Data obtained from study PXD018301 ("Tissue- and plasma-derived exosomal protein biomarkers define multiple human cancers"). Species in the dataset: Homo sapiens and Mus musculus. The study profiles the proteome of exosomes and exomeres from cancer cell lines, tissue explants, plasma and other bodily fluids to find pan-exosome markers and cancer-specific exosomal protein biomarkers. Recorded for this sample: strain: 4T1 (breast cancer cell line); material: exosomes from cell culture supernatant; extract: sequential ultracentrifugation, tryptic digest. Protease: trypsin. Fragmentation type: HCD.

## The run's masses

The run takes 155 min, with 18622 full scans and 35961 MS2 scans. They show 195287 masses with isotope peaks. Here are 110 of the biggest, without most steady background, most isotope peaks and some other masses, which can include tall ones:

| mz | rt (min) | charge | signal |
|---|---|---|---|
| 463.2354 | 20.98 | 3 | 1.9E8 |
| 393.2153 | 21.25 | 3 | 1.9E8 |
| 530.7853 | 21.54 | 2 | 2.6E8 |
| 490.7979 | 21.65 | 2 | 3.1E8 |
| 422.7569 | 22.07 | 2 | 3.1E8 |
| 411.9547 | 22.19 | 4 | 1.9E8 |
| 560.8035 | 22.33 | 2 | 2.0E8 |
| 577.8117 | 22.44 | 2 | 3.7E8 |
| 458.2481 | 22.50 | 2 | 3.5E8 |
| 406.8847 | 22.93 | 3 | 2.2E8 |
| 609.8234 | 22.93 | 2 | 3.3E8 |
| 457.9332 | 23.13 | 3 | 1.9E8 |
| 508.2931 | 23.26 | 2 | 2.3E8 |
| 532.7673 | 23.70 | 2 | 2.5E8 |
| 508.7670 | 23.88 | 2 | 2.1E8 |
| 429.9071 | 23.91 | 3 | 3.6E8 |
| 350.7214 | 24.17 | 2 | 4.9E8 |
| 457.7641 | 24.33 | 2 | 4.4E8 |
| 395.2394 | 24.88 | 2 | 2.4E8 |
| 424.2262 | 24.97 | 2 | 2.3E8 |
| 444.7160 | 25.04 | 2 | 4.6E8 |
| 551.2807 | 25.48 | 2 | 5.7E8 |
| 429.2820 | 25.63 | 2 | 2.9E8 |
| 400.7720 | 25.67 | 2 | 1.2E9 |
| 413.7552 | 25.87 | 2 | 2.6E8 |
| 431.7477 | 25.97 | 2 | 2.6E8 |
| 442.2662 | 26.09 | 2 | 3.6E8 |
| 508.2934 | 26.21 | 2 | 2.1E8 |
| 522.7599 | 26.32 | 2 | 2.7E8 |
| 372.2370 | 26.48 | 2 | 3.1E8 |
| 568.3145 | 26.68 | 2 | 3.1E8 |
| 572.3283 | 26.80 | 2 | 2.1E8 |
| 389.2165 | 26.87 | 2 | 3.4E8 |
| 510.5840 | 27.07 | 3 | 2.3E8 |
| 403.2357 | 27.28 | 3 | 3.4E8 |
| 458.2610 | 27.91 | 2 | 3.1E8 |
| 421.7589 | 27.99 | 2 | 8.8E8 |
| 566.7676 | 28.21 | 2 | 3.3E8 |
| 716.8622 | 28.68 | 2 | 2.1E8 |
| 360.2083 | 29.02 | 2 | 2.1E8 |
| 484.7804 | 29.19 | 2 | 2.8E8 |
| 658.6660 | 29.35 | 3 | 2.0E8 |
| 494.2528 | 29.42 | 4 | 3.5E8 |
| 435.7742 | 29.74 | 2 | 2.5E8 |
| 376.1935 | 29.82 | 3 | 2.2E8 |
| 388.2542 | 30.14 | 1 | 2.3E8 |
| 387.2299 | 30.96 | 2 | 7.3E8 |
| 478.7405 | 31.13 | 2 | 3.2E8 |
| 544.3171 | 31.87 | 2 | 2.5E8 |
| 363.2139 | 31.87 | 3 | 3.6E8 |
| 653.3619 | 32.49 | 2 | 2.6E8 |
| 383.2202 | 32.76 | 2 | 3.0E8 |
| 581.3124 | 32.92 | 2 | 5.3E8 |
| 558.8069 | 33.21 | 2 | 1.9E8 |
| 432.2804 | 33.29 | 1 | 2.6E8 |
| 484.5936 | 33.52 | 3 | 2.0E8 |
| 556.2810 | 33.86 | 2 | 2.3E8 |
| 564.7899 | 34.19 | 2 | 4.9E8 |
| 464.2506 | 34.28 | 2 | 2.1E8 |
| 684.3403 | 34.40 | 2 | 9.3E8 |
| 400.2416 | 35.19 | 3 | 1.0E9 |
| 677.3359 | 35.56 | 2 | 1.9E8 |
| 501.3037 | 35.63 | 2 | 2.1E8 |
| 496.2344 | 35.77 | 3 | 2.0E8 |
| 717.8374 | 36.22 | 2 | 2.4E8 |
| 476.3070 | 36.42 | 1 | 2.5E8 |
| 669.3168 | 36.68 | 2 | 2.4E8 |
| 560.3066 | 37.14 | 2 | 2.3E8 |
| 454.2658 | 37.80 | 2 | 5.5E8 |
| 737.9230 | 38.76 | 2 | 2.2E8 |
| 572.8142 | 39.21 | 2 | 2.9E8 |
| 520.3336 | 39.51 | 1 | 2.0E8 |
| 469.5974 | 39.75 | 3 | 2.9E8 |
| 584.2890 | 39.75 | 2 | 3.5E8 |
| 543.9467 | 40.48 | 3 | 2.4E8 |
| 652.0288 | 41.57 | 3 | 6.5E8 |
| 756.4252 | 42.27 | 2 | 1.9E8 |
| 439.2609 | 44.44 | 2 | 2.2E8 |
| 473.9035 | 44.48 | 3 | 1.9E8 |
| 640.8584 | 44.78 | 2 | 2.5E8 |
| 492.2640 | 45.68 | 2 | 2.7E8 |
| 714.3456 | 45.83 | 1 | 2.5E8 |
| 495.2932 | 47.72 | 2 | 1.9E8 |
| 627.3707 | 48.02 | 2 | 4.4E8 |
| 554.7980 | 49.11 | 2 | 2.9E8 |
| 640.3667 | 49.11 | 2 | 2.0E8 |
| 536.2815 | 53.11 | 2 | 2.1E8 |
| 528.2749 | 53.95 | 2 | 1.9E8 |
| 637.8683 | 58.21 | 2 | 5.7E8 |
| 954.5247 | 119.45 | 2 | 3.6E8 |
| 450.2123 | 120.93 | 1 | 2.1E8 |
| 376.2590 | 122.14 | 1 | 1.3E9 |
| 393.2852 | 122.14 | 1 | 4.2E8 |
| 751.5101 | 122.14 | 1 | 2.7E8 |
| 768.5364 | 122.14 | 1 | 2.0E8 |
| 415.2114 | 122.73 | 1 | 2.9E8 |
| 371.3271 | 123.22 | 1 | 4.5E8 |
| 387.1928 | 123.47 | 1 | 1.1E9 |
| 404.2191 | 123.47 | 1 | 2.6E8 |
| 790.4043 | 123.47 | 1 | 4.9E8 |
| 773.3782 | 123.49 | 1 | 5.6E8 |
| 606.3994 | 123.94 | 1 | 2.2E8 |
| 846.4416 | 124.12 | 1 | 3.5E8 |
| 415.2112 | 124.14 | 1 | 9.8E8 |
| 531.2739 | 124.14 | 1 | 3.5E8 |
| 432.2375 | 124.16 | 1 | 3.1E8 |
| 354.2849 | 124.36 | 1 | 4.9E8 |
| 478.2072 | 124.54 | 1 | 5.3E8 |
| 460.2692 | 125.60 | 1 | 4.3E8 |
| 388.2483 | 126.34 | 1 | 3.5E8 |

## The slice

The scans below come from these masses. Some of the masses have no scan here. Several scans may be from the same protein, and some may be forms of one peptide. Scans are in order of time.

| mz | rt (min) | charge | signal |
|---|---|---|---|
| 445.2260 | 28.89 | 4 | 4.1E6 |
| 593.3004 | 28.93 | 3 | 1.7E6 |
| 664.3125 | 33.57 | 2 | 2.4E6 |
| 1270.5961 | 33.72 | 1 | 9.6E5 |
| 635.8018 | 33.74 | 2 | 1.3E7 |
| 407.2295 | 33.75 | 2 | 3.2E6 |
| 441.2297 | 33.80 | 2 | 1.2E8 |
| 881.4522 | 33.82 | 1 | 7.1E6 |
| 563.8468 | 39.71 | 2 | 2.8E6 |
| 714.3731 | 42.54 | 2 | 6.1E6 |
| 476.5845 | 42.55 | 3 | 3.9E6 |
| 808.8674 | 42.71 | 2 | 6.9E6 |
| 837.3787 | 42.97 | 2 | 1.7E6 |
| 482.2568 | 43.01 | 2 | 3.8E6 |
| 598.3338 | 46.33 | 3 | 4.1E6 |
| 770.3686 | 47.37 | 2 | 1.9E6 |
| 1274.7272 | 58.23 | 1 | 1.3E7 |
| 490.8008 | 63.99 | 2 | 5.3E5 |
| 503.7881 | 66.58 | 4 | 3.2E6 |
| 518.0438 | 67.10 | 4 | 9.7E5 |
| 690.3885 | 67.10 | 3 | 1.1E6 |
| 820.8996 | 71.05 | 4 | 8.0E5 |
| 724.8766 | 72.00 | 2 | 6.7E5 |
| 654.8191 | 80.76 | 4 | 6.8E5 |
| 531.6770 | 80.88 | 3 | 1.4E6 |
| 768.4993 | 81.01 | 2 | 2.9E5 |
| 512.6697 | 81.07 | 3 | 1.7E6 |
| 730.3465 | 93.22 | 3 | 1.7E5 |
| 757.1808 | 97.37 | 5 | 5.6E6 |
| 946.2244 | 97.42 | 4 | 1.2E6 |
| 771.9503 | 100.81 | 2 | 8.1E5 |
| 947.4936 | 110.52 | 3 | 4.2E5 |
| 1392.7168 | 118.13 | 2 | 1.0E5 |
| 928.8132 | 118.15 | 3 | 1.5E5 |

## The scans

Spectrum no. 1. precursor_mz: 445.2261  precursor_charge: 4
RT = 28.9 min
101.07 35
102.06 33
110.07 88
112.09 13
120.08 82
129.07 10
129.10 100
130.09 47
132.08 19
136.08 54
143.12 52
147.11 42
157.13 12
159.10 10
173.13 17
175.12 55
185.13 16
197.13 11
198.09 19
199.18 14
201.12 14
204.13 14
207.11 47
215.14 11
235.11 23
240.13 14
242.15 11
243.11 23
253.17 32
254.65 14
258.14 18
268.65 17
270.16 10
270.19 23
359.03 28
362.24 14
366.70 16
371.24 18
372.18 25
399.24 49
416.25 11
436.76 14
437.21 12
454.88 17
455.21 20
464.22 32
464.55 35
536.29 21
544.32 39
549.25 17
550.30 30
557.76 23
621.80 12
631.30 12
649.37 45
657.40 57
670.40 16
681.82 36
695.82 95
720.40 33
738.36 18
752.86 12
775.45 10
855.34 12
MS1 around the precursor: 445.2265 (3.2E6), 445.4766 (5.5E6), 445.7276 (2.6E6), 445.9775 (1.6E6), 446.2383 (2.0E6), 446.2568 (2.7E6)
Fragment matches:
129.10  y1-H2O
695.82  b10++
110.07  imm(H)
120.08  imm(F)
399.24  b3
130.09  y1-NH3
147.11  y1
681.82  y10-NH3++
464.55  b10+++ isotope
101.07  imm(Q)
102.06  imm(E)
464.22  b10+++
253.17  b2-NH3
372.18  b8+++
557.76  b8++
270.19  b2
536.29  b4
371.24  a3
258.14  y2-NH3
268.65  b4++
549.25  b8-NH3++
112.09  imm(R-NH3)
631.30  b9++
621.80  y9++
Best hit: RLEHFC(cam)RDFELQK [very high]
Source protein: FERM, ARHGEF and pleckstrin domain-containing protein 1 (Farp1, F8VPU2)

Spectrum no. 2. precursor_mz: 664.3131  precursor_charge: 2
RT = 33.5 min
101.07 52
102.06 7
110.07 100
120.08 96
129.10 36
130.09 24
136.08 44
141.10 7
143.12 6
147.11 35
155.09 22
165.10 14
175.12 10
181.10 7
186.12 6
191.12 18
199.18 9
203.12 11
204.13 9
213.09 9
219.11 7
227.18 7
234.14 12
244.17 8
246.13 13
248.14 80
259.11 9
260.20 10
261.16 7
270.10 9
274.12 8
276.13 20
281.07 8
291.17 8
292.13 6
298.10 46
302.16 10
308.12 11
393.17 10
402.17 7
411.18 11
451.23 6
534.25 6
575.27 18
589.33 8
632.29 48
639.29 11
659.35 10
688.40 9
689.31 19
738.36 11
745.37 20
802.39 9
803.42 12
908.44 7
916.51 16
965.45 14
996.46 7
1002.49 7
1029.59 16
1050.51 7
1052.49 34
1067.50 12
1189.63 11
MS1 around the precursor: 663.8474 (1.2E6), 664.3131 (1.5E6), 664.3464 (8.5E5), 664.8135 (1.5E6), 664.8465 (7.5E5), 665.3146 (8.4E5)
Fragment matches:
120.08  imm(F)
248.14  a2
101.07  a1
632.29  y6
136.08  imm(Y)
129.10  y1-H2O
147.11  y1
1052.49  y10
130.09  y1-NH3
276.13  b2
745.37  y7
575.27  y5
234.14  y2
308.12  int. SGY
213.09  int. PD
274.12  int. FSG-H2O
402.17  b4-H2O
102.06  imm(E)
908.44  y8
292.13  int. FSG
Best hit: (cam)-AFSGYLGPDESK [moderate]
Source protein: S-formylglutathione hydrolase (Esd, Q9R0P3), if the peptide is right

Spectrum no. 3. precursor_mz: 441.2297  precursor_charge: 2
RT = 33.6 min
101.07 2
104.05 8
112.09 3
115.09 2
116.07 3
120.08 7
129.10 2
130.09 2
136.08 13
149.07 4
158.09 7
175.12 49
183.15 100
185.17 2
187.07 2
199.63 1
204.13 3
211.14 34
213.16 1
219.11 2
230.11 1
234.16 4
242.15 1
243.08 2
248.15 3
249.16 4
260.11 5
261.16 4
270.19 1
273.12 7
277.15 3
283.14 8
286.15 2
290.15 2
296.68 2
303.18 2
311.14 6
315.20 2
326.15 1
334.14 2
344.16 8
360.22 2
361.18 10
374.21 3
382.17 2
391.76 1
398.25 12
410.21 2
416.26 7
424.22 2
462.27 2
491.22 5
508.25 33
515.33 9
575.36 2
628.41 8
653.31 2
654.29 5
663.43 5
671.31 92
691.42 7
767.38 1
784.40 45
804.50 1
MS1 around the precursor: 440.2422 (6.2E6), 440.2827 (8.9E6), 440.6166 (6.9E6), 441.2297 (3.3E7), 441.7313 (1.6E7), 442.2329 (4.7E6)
Fragment matches:
183.15  a2
671.31  y5
175.12  y1
784.40  y6
211.14  b2
508.25  y4
136.08  imm(Y)
361.18  y3
283.14  int. YF-CO
344.16  y3-NH3
120.08  imm(F)
273.12  y2-NH3
158.09  y1-NH3
311.14  int. YF
491.22  y4-NH3
654.29  y5-NH3
249.16  int. LY-CO
374.21  b3
112.09  imm(R-NH3)
277.15  int. LY
290.15  y2
653.31  y5-H2O
334.14  int. FAD
424.22  int. LYF
219.11  int. FA
187.07  int. AD
767.38  y6-NH3
Best hit: PLYFADR [high]
Apparently also in the isolation window: LRQPPVIVLQR [z=3] - b2 270.19, y2 303.18, b3 398.25, y3 416.26, y4 515.33, y5 628.41, b6 691.42, b7 804.50

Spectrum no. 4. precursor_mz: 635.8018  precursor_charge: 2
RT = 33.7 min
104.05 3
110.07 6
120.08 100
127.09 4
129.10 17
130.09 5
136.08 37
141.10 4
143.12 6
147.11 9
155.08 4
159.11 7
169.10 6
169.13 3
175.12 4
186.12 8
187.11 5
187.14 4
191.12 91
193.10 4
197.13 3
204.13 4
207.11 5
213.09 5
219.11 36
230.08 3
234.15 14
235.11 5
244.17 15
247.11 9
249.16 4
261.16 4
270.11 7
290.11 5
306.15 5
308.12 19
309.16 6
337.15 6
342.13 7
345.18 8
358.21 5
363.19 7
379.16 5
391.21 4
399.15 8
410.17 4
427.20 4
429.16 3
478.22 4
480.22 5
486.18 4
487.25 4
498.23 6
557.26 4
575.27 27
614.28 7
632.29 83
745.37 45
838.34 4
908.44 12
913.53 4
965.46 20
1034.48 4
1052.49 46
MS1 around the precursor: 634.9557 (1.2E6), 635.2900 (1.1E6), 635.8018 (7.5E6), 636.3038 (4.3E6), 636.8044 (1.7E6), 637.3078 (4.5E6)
Fragment matches:
120.08  imm(F)
191.12  a2
632.29  y6
1052.49  y10
745.37  y7
136.08  imm(Y)
219.11  b2
575.27  y5
965.46  y9
308.12  int. SGY
129.10  y1-H2O
234.15  y2
908.44  y8
147.11  y1
399.15  int. GPDE
614.28  y6-H2O
363.19  y3
342.13  int. PDE
270.11  int. GPD
213.09  int. PD
235.11  int. FS
130.09  y1-NH3
207.11  int. FS-CO
290.11  int. SGY-H2O
478.22  y4
155.08  int. GP
557.26  y5-H2O
127.09  int. GP-CO
1034.48  y10-H2O
429.16  int. PDES
Best hit: AFSGYLGPDESK [very high]
Source protein: S-formylglutathione hydrolase (Esd, Q9R0P3)

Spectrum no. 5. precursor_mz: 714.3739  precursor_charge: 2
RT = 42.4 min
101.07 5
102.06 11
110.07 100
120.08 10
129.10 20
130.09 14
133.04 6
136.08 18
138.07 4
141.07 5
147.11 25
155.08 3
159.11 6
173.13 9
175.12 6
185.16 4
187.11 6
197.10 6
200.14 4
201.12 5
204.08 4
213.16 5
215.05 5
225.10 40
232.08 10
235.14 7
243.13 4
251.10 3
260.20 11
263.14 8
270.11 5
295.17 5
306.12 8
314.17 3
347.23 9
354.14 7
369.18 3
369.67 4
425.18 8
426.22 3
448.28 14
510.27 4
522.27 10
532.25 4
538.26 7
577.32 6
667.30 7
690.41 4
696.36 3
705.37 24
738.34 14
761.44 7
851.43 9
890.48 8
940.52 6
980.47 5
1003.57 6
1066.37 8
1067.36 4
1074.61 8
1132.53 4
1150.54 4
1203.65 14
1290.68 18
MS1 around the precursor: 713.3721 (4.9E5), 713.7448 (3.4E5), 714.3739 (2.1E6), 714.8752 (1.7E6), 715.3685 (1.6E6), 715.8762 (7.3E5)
Fragment matches:
110.07  imm(H)
225.10  b2
147.11  y1
705.37  prec-H2O++
129.10  y1-H2O
1290.68  y12
130.09  y1-NH3
448.28  y4
1203.65  y11
738.34  b7
260.20  y2
102.06  imm(E)
173.13  int. SI-CO
347.23  y3
851.43  b8
425.18  b4
890.48  y8
1074.61  y10
538.26  b5
354.14  b3
761.44  y7
667.30  b6
197.10  a2
577.32  y5
1003.57  y9
980.47  b9
201.12  int. SI
243.13  int. LE
1150.54  b11-H2O
369.67  b7++
510.27  a5
314.17  int. EAL
426.22  b8++
Best hit: HSEALEALETSIK [very high]
Source protein: FERM, ARHGEF and pleckstrin domain-containing protein 1 (Farp1, F8VPU2)

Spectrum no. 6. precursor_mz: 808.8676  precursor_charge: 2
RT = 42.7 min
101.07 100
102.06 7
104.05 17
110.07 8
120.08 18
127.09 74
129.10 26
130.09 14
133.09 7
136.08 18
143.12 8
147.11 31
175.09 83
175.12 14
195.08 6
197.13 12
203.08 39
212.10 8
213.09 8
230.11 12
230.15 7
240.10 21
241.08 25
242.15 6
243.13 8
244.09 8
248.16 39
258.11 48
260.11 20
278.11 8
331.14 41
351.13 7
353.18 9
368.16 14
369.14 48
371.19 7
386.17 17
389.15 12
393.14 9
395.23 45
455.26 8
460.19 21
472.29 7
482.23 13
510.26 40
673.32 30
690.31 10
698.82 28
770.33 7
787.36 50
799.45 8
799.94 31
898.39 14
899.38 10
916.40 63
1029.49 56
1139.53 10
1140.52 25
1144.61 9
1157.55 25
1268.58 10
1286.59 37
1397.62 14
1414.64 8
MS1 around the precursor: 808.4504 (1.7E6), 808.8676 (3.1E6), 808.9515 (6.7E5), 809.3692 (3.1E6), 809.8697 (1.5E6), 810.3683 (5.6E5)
Fragment matches:
101.07  imm(Q)
175.09  a2
916.40  y7
1029.49  y8
787.36  y6
258.11  int. QE
395.23  y3
331.14  b3
510.26  y4
203.08  b2
248.16  y2
1286.59  y10
147.11  y1
673.32  y5
698.82  y11-H2O++
129.10  y1-H2O
1140.52  y9-NH3
1157.55  y9
240.10  int. QE-H2O
460.19  b4
260.11  int. MQ
120.08  imm(F)
136.08  imm(Y)
104.05  imm(M)
386.17  int. QEQ
1397.62  y11-NH3
130.09  y1-NH3
368.16  int. QEQ-H2O
898.39  y7-H2O
389.15  int. MQE
230.11  int. QE-CO
1139.53  y9-H2O
899.38  y7-NH3
1268.58  y10-H2O
393.14  int. NYD
353.18  int. EQL-H2O
278.11  int. NY
244.09  int. EN
243.13  int. LE
1414.64  y11
230.15  y2-H2O
770.33  y6-NH3
371.19  int. EQL
102.06  imm(E)
242.15  int. QL
Best hit: AMQEQLENYDFTK [very high]
Source protein: EH domain-containing protein 4 (Ehd4, Q9EQP2)

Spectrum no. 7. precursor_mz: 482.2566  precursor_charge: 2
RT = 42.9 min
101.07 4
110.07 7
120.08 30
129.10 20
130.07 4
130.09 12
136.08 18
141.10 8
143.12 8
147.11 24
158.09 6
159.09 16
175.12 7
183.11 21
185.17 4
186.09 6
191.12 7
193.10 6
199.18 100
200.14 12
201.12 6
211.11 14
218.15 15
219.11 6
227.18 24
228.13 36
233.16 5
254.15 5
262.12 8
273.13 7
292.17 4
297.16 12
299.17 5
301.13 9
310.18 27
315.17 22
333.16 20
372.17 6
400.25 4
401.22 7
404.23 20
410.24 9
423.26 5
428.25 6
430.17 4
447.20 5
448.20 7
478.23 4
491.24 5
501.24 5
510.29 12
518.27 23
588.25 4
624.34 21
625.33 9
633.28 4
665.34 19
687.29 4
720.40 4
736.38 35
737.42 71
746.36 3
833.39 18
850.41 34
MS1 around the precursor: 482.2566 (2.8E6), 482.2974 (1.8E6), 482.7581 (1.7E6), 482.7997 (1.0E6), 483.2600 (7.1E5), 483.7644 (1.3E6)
Fragment matches:
228.13  b2
736.38  y6
120.08  imm(F)
147.11  y1
518.27  y4
333.16  int. NAF
129.10  y1-H2O
404.23  y3
665.34  y5
833.39  y7-NH3
159.09  imm(W)
218.15  y2
211.11  b2-NH3
200.14  a2
130.09  y1-NH3
448.20  int. FNW
201.12  y2-NH3
372.17  int. NWA
501.24  y4-NH3
299.17  b3
447.20  int. NAFN
746.36  b6
Best hit: INAFNWAK [very high]
Source protein: FERM, ARHGEF and pleckstrin domain-containing protein 1 (Farp1, F8VPU2)
Apparently also in the isolation window: LIINSLYK [z=2] - b2 227.18, y2 310.18, y3 423.26, y4 510.29, y5 624.34, y6 737.42

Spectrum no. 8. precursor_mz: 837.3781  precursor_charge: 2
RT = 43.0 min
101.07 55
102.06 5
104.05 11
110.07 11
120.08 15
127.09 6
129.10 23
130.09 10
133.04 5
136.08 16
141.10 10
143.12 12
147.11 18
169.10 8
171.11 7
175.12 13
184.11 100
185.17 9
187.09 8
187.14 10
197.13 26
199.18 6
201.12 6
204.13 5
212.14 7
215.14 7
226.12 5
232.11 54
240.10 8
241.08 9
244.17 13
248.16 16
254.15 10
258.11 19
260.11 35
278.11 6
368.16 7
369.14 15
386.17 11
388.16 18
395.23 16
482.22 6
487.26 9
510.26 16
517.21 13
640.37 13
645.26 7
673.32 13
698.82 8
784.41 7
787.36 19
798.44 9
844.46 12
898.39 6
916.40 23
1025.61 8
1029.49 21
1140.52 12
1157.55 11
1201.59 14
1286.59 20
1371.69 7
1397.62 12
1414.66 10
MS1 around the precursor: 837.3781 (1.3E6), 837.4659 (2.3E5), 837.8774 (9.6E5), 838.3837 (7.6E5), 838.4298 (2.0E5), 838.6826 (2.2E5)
Compared with scan 6, this peptide measures about 57.02 Da heavier. Shared peaks include that scan's y4, y5, y6, y7, y8, y9, y10 and y11. Moved by the same mass: that scan's b2 to 260.11, b3 to 388.16, b4 to 517.21.
Fragment matches:
101.07  a1
232.11  a2
260.11  b2
129.10  y1-H2O
916.40  y7
1029.49  y8
1286.59  y10
258.11  int. QE
787.36  y6
147.11  y1
388.16  b3
248.16  y2
395.23  y3
510.26  y4
136.08  imm(Y)
120.08  imm(F)
517.21  b4
673.32  y5
1140.52  y9-NH3
1397.62  y11-NH3
1157.55  y9
386.17  int. QEQ
104.05  imm(M)
130.09  y1-NH3
1414.66  y11
240.10  int. QE-H2O
698.82  y11-H2O++
368.16  int. QEQ-H2O
645.26  b5
898.39  y7-H2O
278.11  int. NY
102.06  imm(E)
Best hit: (cam)-AMQEQLENYDFTK [moderate]; or AM(cam)QEQLENYDFTK [very low]
Source protein: EH domain-containing protein 4 (Ehd4, Q9EQP2), if the peptide is right

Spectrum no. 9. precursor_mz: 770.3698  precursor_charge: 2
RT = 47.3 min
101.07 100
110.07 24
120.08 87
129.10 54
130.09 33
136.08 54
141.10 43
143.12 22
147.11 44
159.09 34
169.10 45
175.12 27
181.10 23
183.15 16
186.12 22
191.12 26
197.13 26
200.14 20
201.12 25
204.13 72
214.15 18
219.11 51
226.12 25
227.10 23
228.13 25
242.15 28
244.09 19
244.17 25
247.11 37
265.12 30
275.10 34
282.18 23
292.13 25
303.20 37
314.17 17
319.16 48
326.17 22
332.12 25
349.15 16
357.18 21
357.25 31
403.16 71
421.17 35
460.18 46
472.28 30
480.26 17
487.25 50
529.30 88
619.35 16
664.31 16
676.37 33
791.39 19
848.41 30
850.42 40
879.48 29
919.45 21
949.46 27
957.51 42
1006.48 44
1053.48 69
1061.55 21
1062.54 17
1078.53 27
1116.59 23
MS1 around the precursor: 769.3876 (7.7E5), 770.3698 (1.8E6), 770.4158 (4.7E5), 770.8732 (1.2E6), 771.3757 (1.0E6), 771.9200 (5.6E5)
Fragment matches:
101.07  imm(Q)
529.30  y4
120.08  imm(F)
403.16  b3-H2O
129.10  y1-H2O
136.08  imm(Y)
147.11  y1
1006.48  y9
421.17  b3
275.10  b2-H2O
130.09  y1-NH3
676.37  y5
265.12  a2
848.41  y7
919.45  y8
244.09  int. AGD
791.39  y6
Best hit: EYQISAGDFPE(cam)VK [very low]; or EYQISAGDFPEVK(cam) [very low]; or EYQISAGD(cam)FPEVK [very low]
Source protein: EH domain-containing protein 4 (Ehd4, Q9EQP2), if the peptide is right

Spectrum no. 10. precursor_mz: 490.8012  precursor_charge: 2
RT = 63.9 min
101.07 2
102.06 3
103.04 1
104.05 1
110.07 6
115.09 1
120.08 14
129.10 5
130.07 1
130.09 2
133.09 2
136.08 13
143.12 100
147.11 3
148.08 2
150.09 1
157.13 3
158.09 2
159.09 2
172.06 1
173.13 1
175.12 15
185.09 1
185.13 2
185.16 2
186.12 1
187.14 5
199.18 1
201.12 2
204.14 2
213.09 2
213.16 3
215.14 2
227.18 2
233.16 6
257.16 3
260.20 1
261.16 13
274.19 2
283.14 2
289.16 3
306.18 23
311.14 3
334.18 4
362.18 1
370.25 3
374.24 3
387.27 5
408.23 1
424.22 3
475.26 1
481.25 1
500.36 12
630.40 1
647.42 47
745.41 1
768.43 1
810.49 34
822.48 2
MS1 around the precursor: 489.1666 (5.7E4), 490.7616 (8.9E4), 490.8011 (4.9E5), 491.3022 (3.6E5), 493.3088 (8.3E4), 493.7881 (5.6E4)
Fragment matches:
143.12  a1
647.42  y5
810.49  y6
306.18  a2
175.12  y1
120.08  imm(F)
261.16  int. FL
136.08  imm(Y)
500.36  y4
233.16  int. FL-CO
387.27  y3
334.18  b2
257.16  y2-NH3
370.25  y3-NH3
424.22  int. YFL
311.14  int. YF
213.16  int. LV
374.24  int. FLL
185.16  int. LV-CO
274.19  y2
158.09  y1-NH3
283.14  int. YF-CO
227.18  int. LL
199.18  int. LL-CO
630.40  y5-NH3
481.25  b3
Best hit: (cam)-IYFLLVR [high]
Source protein: Vacuolar protein sorting-associated protein 26A (Vps26a, P40336) (or a close relative)

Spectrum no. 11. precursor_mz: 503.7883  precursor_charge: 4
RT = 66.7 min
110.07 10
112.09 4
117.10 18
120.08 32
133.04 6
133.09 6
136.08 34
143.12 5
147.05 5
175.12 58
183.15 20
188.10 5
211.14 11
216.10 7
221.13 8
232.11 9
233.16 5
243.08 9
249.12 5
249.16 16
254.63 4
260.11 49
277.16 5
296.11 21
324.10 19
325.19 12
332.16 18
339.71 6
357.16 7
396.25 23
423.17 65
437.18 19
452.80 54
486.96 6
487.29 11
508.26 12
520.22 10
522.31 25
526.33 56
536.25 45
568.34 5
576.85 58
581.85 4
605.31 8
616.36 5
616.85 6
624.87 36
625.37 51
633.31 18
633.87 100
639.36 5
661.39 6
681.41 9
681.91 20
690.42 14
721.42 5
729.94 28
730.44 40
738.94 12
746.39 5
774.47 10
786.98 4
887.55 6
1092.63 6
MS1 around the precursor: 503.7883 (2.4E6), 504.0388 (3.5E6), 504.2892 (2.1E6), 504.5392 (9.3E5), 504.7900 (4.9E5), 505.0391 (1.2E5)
Fragment matches:
633.87  y10++
423.17  b3
576.85  y9++
175.12  y1
526.33  y8++
452.80  y7++
625.37  y10-NH3++
260.11  b2
536.25  b4
730.44  y12-NH3++
624.87  y10-H2O++
136.08  imm(Y)
120.08  imm(F)
729.94  y12-H2O++
522.31  y4
396.25  y6++
296.11  int. C(cam)Y-CO
183.15  int. LP-CO
681.91  y11-NH3++
324.10  int. C(cam)Y
437.18  int. C(cam)YL
633.31  b5
249.16  int. YL-CO
690.42  y11++
508.26  a4
325.19  int. PLN
738.94  y12++
487.29  int. YLPL
211.14  int. LP
774.47  y6-NH3
110.07  imm(H)
232.11  a2
681.41  y11-H2O++
221.13  int. TF-CO
605.31  a5
216.10  int. NT
887.55  y7-NH3
133.04  imm(C(cam))
339.71  y5++
661.39  y5-NH3
277.16  int. YL
568.34  y9-NH3++
249.12  int. TF
746.39  b6
188.10  int. NT-CO
786.98  y13-NH3++
112.09  imm(R-NH3)
Best hit: VC(cam)YLPLNTFLLRPLHR [very high]
Source protein: FERM, ARHGEF and pleckstrin domain-containing protein 1 (Farp1, F8VPU2)

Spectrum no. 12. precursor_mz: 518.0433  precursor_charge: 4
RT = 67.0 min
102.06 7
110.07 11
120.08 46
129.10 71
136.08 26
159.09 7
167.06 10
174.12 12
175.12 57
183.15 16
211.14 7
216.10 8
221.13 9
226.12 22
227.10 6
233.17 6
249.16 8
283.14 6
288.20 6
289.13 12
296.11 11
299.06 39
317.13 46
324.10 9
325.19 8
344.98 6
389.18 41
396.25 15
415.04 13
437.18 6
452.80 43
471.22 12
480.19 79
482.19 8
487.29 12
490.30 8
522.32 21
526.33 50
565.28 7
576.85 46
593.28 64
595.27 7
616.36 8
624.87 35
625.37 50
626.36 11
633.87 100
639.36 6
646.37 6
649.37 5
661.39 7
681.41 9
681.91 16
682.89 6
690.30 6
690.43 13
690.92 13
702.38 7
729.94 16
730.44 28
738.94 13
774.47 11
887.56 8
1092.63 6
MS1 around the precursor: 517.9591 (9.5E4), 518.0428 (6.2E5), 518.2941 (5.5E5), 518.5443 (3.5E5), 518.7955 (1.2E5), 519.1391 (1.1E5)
Against scan 11, the neutral mass is about 57.02 Da heavier. The peaks in common include that scan's y1, y4, y6++, y7++, y8++, y9++, y10++ and y12++. Moved by the same mass: scan 11's b2 to 317.13, b3 to 480.19, b4 to 593.28.
Fragment matches:
633.87  y10++
480.19  b3
129.10  a1
593.28  b4
175.12  y1
526.33  y8++
625.37  y10-NH3++
120.08  imm(F)
317.13  b2
576.85  y9++
452.80  y7++
624.87  y10-H2O++
730.44  y12-NH3++
136.08  imm(Y)
522.32  y4
183.15  int. LP-CO
729.94  y12-H2O++
681.91  y11-NH3++
396.25  y6++
738.94  y12++
487.29  int. YLPL
289.13  a2
110.07  imm(H)
296.11  int. C(cam)Y-CO
774.47  y6-NH3
324.10  int. C(cam)Y
681.41  y11-H2O++
325.19  int. PLN
887.56  y7-NH3
216.10  int. NT
565.28  a4
211.14  int. LP
661.39  y5-NH3
437.18  int. C(cam)YL
Best hit: (cam)-VC(cam)YLPLNTFLLRPLHR [high]
Source protein: FERM, ARHGEF and pleckstrin domain-containing protein 1 (Farp1, F8VPU2)

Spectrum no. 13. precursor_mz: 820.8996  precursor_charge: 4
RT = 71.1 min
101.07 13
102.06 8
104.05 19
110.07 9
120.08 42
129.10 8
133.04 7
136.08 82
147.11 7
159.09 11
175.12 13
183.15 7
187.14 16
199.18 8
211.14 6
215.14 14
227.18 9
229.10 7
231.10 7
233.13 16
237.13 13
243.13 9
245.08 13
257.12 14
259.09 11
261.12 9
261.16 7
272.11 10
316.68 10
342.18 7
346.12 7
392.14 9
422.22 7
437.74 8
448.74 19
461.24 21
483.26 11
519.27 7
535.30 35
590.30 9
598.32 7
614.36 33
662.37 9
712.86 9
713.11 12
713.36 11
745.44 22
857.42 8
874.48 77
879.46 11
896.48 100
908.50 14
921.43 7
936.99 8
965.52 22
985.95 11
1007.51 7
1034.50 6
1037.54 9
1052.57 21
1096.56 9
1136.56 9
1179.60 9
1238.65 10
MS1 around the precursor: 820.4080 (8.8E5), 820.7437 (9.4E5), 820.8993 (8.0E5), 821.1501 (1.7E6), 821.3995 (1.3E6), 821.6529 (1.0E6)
Fragment matches:
896.48  y7
136.08  imm(Y)
535.30  b5
965.52  b9
745.44  b7
1052.57  y9
104.05  imm(M)
448.74  y7++
187.14  int. TI-CO
908.50  b8
215.14  int. TI
101.07  imm(Q)
175.12  y1
237.13  b2
483.26  b9++
985.95  y16++
159.09  imm(W)
259.09  int. EE
316.68  b6++
1238.65  y10
110.07  imm(H)
662.37  y5
243.13  int. IE
1179.60  b11-H2O
590.30  b11-H2O++
1096.56  b10
102.06  imm(E)
921.43  y15++
346.12  int. EES
231.10  int. EE-CO
183.15  int. LP-CO
133.04  imm(C(cam))
422.22  b4
211.14  int. LP
Best hit: VHGQLPLYGMTIEESEEEWGVPHC(cam)LTLR [very high]
Source protein: FERM, ARHGEF and pleckstrin domain-containing protein 1 (Farp1, F8VPU2)

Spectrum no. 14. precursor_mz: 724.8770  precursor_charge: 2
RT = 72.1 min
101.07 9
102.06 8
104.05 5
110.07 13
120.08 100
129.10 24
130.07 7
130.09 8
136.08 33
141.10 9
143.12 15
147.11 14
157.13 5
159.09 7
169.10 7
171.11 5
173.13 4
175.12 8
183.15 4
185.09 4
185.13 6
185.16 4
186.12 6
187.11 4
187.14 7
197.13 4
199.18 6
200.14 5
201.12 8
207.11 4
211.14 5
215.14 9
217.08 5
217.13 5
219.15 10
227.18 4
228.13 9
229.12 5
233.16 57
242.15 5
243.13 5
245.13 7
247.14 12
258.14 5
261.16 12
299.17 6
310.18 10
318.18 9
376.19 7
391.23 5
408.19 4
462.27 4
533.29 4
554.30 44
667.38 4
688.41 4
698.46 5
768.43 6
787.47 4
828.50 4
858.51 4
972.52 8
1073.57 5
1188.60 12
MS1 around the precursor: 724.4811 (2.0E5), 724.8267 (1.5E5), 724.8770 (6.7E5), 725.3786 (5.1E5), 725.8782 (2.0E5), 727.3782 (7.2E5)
Fragment matches:
120.08  imm(F)
233.16  a2
554.30  y4
136.08  imm(Y)
129.10  y1-H2O
147.11  y1
261.16  b2
1188.60  y10
310.18  y2
215.14  int. TL
972.52  y8
201.12  int. ID-CO
130.09  y1-NH3
245.13  int. PF
187.14  int. TL-CO
376.19  b3
768.43  y6
217.08  int. DT
211.14  int. LP
1073.57  y9
229.12  int. ID
217.13  int. PF-CO
197.13  int. TL-H2O
183.15  int. LP-CO
408.19  int. PFY
667.38  y5
Best hit: FIDTGFTLPFYK [very high]
Source protein: NEDD4-like E3 ubiquitin-protein ligase WWP2 (Wwp2, Q9DBH0)

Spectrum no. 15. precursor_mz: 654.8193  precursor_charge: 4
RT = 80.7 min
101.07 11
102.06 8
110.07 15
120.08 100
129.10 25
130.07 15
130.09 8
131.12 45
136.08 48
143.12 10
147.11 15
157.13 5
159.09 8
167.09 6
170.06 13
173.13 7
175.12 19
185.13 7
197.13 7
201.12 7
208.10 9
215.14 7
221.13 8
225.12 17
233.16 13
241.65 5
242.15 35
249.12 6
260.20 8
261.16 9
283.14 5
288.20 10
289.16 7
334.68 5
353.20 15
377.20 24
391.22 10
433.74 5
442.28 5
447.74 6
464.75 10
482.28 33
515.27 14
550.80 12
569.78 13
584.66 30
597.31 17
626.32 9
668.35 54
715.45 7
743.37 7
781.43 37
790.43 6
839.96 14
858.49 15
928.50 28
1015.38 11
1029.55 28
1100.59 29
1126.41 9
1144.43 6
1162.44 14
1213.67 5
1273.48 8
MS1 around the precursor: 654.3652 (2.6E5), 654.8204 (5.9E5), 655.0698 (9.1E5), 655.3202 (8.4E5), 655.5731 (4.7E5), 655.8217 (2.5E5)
Fragment matches:
120.08  imm(F)
668.35  y5
136.08  imm(Y)
781.43  y6
242.15  b2
482.28  y3
1100.59  y9
928.50  y7
1029.55  y8
175.12  y1
597.31  y4
225.12  b2-NH3
110.07  imm(H)
515.27  y8++
233.16  int. FI-CO
550.80  y9++
101.07  imm(Q)
288.20  y2
464.75  y7++
391.22  y6++
261.16  int. FI
102.06  imm(E)
221.13  int. TF-CO
185.13  int. IA
249.12  int. TF
334.68  y5++
157.13  int. IA-CO
1213.67  y10
241.65  y3++
Best hit: LQEGYDHSYYFIATFIADH(cam)IR [high]
Source protein: S-formylglutathione hydrolase (Esd, Q9R0P3)

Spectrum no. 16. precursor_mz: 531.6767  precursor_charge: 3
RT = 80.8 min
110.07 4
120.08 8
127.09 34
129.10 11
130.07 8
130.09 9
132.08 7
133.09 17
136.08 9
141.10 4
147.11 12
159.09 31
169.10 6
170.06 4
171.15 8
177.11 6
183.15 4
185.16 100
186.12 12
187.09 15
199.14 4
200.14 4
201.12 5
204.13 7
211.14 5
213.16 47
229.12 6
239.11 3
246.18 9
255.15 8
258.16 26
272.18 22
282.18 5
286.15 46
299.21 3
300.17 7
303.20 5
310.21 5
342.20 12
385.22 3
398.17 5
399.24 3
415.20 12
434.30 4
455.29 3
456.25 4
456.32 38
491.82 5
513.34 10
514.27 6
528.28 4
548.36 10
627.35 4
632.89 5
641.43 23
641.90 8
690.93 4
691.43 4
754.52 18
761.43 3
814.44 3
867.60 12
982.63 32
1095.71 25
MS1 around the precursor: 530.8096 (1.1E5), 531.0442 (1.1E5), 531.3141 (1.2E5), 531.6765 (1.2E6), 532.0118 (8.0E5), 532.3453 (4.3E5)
Fragment matches:
185.16  a2
213.16  b2
286.15  int. VW
456.32  y4
982.63  y8
159.09  imm(W)
258.16  int. VW-CO
1095.71  y9
641.43  y5
272.18  int. WL-CO
754.52  y6
147.11  y1
342.20  int. LDL
415.20  int. WLD
867.60  y7
129.10  y1-H2O
548.36  y9++
130.09  y1-NH3
246.18  y2
171.15  int. VV-CO
300.17  int. WL
229.12  int. LD
514.27  int. VWLD
491.82  y8++
211.14  int. PI
632.89  y10-NH3++
201.12  int. LD-CO
310.21  int. PIV
691.43  y11++ isotope
434.30  y7++
690.93  y11++
183.15  int. PI-CO
199.14  int. VV
528.28  int. WLDL
299.21  int. LK(cam)
455.29  int. LDLL
385.22  int. VVW
399.24  int. VWL
Best hit: IVVWLDLLK(cam)PIVK [moderate]
Source protein: FERM, ARHGEF and pleckstrin domain-containing protein 1 (Farp1, F8VPU2), if the peptide is right

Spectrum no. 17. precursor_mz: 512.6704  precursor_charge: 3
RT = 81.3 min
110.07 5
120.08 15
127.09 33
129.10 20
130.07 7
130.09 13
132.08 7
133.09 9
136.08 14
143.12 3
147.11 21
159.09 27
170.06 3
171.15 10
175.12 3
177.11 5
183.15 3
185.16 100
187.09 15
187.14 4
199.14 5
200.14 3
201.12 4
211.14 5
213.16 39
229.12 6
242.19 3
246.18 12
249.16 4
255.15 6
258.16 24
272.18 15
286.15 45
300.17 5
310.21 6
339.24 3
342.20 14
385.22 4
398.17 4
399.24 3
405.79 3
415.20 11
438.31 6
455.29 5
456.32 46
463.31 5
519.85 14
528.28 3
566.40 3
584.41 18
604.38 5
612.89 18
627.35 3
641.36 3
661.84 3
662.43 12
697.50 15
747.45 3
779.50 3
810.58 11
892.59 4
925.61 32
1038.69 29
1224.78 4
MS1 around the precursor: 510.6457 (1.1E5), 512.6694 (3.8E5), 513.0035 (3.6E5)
Fragment matches:
185.16  a2
456.32  y4
286.15  int. VW
213.16  b2
925.61  y8
1038.69  y9
159.09  imm(W)
258.16  int. VW-CO
147.11  y1
129.10  y1-H2O
584.41  y5
612.89  y10++
272.18  int. WL-CO
697.50  y6
519.85  y9++
342.20  int. LDL
130.09  y1-NH3
662.43  y11++
246.18  y2
415.20  int. WLD
810.58  y7
171.15  int. VV-CO
229.12  int. LD
438.31  y4-H2O
310.21  int. PIV
300.17  int. WL
463.31  y8++
455.29  int. LDLL
211.14  int. PI
604.38  y10-NH3++
199.14  int. VV
201.12  int. LD-CO
385.22  int. VVW
1224.78  y10
528.28  int. WLDL
242.19  int. LK
183.15  int. PI-CO
339.24  int. LKP
405.79  y7++
399.24  int. VWL
Best hit: IVVWLDLLKPIVK [very high]
Source protein: FERM, ARHGEF and pleckstrin domain-containing protein 1 (Farp1, F8VPU2)

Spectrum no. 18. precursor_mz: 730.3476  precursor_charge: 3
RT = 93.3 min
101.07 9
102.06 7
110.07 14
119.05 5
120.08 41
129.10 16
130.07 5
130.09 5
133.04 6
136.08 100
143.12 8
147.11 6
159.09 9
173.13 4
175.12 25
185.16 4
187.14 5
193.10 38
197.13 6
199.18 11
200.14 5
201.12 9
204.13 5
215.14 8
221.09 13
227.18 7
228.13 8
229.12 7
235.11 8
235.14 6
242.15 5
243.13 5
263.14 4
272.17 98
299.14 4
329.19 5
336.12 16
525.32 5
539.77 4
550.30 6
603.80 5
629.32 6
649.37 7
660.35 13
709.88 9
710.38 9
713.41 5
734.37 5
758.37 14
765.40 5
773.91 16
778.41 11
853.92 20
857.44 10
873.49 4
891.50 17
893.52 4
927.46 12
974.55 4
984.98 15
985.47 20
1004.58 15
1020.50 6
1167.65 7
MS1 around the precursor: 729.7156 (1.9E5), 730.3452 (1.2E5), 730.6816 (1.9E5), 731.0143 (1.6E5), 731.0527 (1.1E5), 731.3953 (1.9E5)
Fragment matches:
136.08  imm(Y)
120.08  imm(F)
193.10  a2
175.12  y1
853.92  y13++
985.47  y15++ isotope
336.12  b3
773.91  y12++
984.98  y15++
221.09  b2
660.35  y10++
927.46  y14++
710.38  y11++ isotope
709.88  y11++
101.07  imm(Q)
159.09  imm(W)
228.13  int. QV
102.06  imm(E)
133.04  imm(C(cam))
603.80  y9++
765.40  y12-NH3++
200.14  int. QV-CO
242.15  int. LQ
539.77  y8++
Best hit: GYDFC(cam)QVLQWFAERVDR [very high]
Source protein: EH domain-containing protein 4 (Ehd4, Q9EQP2)

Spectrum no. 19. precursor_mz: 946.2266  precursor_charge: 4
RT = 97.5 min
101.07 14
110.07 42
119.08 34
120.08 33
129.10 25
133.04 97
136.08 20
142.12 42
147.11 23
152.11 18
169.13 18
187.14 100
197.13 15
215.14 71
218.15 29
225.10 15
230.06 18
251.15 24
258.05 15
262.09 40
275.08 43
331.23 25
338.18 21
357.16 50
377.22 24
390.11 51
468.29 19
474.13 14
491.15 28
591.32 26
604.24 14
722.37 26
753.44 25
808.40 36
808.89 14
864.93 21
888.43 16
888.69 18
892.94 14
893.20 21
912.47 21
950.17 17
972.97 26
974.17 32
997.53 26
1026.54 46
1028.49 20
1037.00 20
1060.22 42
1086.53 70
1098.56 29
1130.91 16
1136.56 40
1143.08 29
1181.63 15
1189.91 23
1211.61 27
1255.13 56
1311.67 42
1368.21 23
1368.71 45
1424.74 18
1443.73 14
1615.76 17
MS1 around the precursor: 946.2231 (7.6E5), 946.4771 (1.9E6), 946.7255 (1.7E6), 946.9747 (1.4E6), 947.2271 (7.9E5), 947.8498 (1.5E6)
Fragment matches:
187.14  a2
133.04  imm(C(cam))
215.14  b2
1086.53  y19++
1255.13  y22++
390.11  int. C(cam)ND
357.16  b3-H2O
1026.54  y28+++
1368.71  y24++ isotope
275.08  int. C(cam)N
110.07  imm(H)
1060.22  y29+++
1311.67  y23++
1136.56  y31+++
262.09  int. TC(cam)
808.40  y14++
120.08  imm(F)
218.15  y2
1098.56  y30+++
1143.08  y20++
491.15  int. TC(cam)ND
1211.61  y21++
591.32  y10++
997.53  y27+++
972.97  y17++
722.37  y12++
331.23  y3
129.10  y1-H2O
753.44  y6
377.22  y6++
251.15  int. HI
147.11  y1
1368.21  y24++
1189.91  y32+++
864.93  y15++
912.47  y24+++
338.18  int. ISH
1028.49  y18-NH3++
1037.00  y18++
468.29  y4
1424.74  y25++
1615.76  y14
950.17  y25+++
225.10  int. SH
197.13  b2-H2O
1181.63  y10
101.07  imm(Q)
1443.73  y12
604.24  b5
Best hit: LTC(cam)NDTSAALLISHIVQSEIGDFDEALDREHLAK [very high]
Source protein: FERM, ARHGEF and pleckstrin domain-containing protein 1 (Farp1, F8VPU2)

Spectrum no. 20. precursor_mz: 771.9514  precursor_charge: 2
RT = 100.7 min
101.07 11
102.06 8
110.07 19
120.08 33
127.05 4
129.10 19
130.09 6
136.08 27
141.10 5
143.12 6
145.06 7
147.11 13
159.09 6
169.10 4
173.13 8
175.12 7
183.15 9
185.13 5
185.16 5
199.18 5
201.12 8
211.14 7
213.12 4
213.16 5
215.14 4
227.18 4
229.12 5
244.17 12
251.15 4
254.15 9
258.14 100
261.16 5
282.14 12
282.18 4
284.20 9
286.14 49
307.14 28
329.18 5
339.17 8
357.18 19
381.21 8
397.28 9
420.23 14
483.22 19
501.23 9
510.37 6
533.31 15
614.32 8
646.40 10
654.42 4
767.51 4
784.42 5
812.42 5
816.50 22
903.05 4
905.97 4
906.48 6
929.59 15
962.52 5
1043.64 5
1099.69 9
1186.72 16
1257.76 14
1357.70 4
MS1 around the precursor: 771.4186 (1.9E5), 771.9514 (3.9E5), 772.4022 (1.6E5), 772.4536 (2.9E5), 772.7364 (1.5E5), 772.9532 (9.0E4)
Fragment matches:
258.14  a2
286.14  b2
307.14  y2
816.50  y7
129.10  y1-H2O
483.22  b5-H2O
357.18  b3
1186.72  y11
533.31  y4
929.59  y8
420.23  y3
1257.76  y12
147.11  y1
646.40  y5
1099.69  y10
501.23  b5
284.20  int. GLI
397.28  int. LIGL
614.32  b6
339.17  b3-H2O
145.06  a1
130.09  y1-NH3
199.18  int. LI-CO
784.42  b8
185.13  int. IA
329.18  a3
227.18  int. LI
Best hit: (cam)-DIASGLIGLLLIC(cam)K [low]; or D(cam)IASGLIGLLLIC(cam)K [very low]
Source protein: Coagulation factor V (F5, O88783), if the peptide is right

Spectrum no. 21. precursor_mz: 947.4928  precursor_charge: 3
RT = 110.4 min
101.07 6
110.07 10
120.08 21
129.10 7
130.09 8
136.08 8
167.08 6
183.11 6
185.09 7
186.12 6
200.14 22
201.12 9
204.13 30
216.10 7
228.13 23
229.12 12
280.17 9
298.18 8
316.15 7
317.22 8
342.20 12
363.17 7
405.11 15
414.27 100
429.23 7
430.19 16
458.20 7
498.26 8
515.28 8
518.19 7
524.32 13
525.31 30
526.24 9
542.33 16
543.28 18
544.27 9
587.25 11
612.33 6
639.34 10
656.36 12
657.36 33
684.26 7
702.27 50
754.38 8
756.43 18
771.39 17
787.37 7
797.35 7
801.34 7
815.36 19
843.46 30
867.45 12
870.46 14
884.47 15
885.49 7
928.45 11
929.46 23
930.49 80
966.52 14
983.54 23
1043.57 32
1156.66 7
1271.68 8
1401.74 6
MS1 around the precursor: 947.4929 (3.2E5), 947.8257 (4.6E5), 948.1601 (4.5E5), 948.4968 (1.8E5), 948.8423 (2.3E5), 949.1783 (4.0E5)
Fragment matches: nothing assigned
Best hit: no confident match

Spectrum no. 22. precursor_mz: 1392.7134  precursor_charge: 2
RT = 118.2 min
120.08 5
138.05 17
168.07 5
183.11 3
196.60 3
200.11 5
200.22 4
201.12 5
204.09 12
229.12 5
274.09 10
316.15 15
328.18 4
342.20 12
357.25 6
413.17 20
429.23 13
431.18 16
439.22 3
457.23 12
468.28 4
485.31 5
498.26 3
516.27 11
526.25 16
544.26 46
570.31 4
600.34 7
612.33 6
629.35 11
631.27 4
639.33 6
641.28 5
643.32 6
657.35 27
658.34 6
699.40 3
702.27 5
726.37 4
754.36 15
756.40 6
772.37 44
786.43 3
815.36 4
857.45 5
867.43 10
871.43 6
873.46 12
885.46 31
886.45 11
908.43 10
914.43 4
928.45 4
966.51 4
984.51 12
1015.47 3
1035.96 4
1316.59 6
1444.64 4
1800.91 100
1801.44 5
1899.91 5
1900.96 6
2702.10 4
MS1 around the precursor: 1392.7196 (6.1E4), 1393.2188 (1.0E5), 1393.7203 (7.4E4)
Fragment matches:
1800.91  y16
544.26  b5
772.37  b7
885.46  b8
657.35  b6
413.17  b4-H2O
431.18  b4
526.25  b5-H2O
316.15  b3
754.36  b7-H2O
429.23  int. LSDL
457.23  int. DLID
873.46  y8
342.20  int. DLI
984.51  b9
516.27  a5
629.35  a6
867.43  b8-H2O
600.34  y5
357.25  y3
639.33  b6-H2O
485.31  y4
201.12  a2
229.12  b2
702.27  int. PSLC(cam)ED
468.28  y4-NH3
966.51  b9-H2O
699.40  y6
786.43  y7
Best hit: N(deam)LSDLIDLVPSLC(cam)EDLLSSVDQPLK [very high]
Source protein: F-actin-capping protein subunit beta (Capzb, P47757)

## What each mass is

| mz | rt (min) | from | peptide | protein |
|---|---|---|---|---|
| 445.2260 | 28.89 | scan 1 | RLEHFC(cam)RDFELQK | Farp1 |
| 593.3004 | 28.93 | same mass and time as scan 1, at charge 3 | RLEHFC(cam)RDFELQK | Farp1 |
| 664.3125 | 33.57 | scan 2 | (cam)-AFSGYLGPDESK (uncertain) | Esd, if the peptide is right |
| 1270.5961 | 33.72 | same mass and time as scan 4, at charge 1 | AFSGYLGPDESK | Esd |
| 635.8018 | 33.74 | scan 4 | AFSGYLGPDESK | Esd |
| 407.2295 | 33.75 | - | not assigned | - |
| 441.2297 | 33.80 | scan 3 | PLYFADR | - |
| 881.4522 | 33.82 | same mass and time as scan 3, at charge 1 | PLYFADR | - |
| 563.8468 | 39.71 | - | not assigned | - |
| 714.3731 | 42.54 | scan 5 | HSEALEALETSIK | Farp1 |
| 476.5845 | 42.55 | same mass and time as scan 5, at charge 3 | HSEALEALETSIK | Farp1 |
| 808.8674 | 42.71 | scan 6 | AMQEQLENYDFTK | Ehd4 |
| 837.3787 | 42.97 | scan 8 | (cam)-AMQEQLENYDFTK (uncertain) | Ehd4, if the peptide is right |
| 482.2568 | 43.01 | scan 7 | INAFNWAK | Farp1 |
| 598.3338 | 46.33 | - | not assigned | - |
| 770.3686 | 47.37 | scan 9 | EYQISAGDFPE(cam)VK (only a guess) | Ehd4, if the peptide is right |
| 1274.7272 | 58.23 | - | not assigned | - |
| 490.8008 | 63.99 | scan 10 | (cam)-IYFLLVR | Vps26a (or a close relative) |
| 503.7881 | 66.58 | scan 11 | VC(cam)YLPLNTFLLRPLHR | Farp1 |
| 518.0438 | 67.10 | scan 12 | (cam)-VC(cam)YLPLNTFLLRPLHR | Farp1 |
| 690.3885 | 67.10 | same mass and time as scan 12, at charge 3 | (cam)-VC(cam)YLPLNTFLLRPLHR | Farp1 |
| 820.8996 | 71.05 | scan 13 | VHGQLPLYGMTIEESEEEWGVPHC(cam)LTLR | Farp1 |
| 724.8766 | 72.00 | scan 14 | FIDTGFTLPFYK | Wwp2 |
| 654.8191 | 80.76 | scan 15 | LQEGYDHSYYFIATFIADH(cam)IR | Esd |
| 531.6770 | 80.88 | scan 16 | IVVWLDLLK(cam)PIVK (uncertain) | Farp1, if the peptide is right |
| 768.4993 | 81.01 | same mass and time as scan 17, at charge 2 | IVVWLDLLKPIVK | Farp1 |
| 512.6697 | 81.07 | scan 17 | IVVWLDLLKPIVK | Farp1 |
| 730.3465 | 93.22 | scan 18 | GYDFC(cam)QVLQWFAERVDR | Ehd4 |
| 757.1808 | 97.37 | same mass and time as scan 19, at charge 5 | LTC(cam)NDTSAALLISHIVQSEIGDFDEALDREHLAK | Farp1 |
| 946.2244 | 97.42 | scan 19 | LTC(cam)NDTSAALLISHIVQSEIGDFDEALDREHLAK | Farp1 |
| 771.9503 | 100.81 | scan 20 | (cam)-DIASGLIGLLLIC(cam)K (uncertain) | F5, if the peptide is right |
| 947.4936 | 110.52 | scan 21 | not assigned | - |
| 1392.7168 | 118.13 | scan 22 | N(deam)LSDLIDLVPSLC(cam)EDLLSSVDQPLK | Capzb |
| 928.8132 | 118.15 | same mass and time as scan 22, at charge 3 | N(deam)LSDLIDLVPSLC(cam)EDLLSSVDQPLK | Capzb |

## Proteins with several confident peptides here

- Scans 1, 5, 7, 11, 12, 13, 17 and 19: 7 peptides of FERM, ARHGEF and pleckstrin domain-containing protein 1 (Farp1, F8VPU2). These scans cover residues 91-103, 149-182, 258-265, 647-659, 663-691 and 804-831 of its 1048 residues. Scan 16 may belong here too.
- Scans 4 and 15: 2 peptides of S-formylglutathione hydrolase (Esd, Q9R0P3). These scans cover residues 187-198 and 254-274 of its 282 residues. Scan 2 may belong here too.
- Scans 6 and 18: 2 peptides of EH domain-containing protein 4 (Ehd4, Q9EQP2). These scans cover residues 171-187 and 361-373 of its 541 residues. Scans 8 and 9 may belong here too.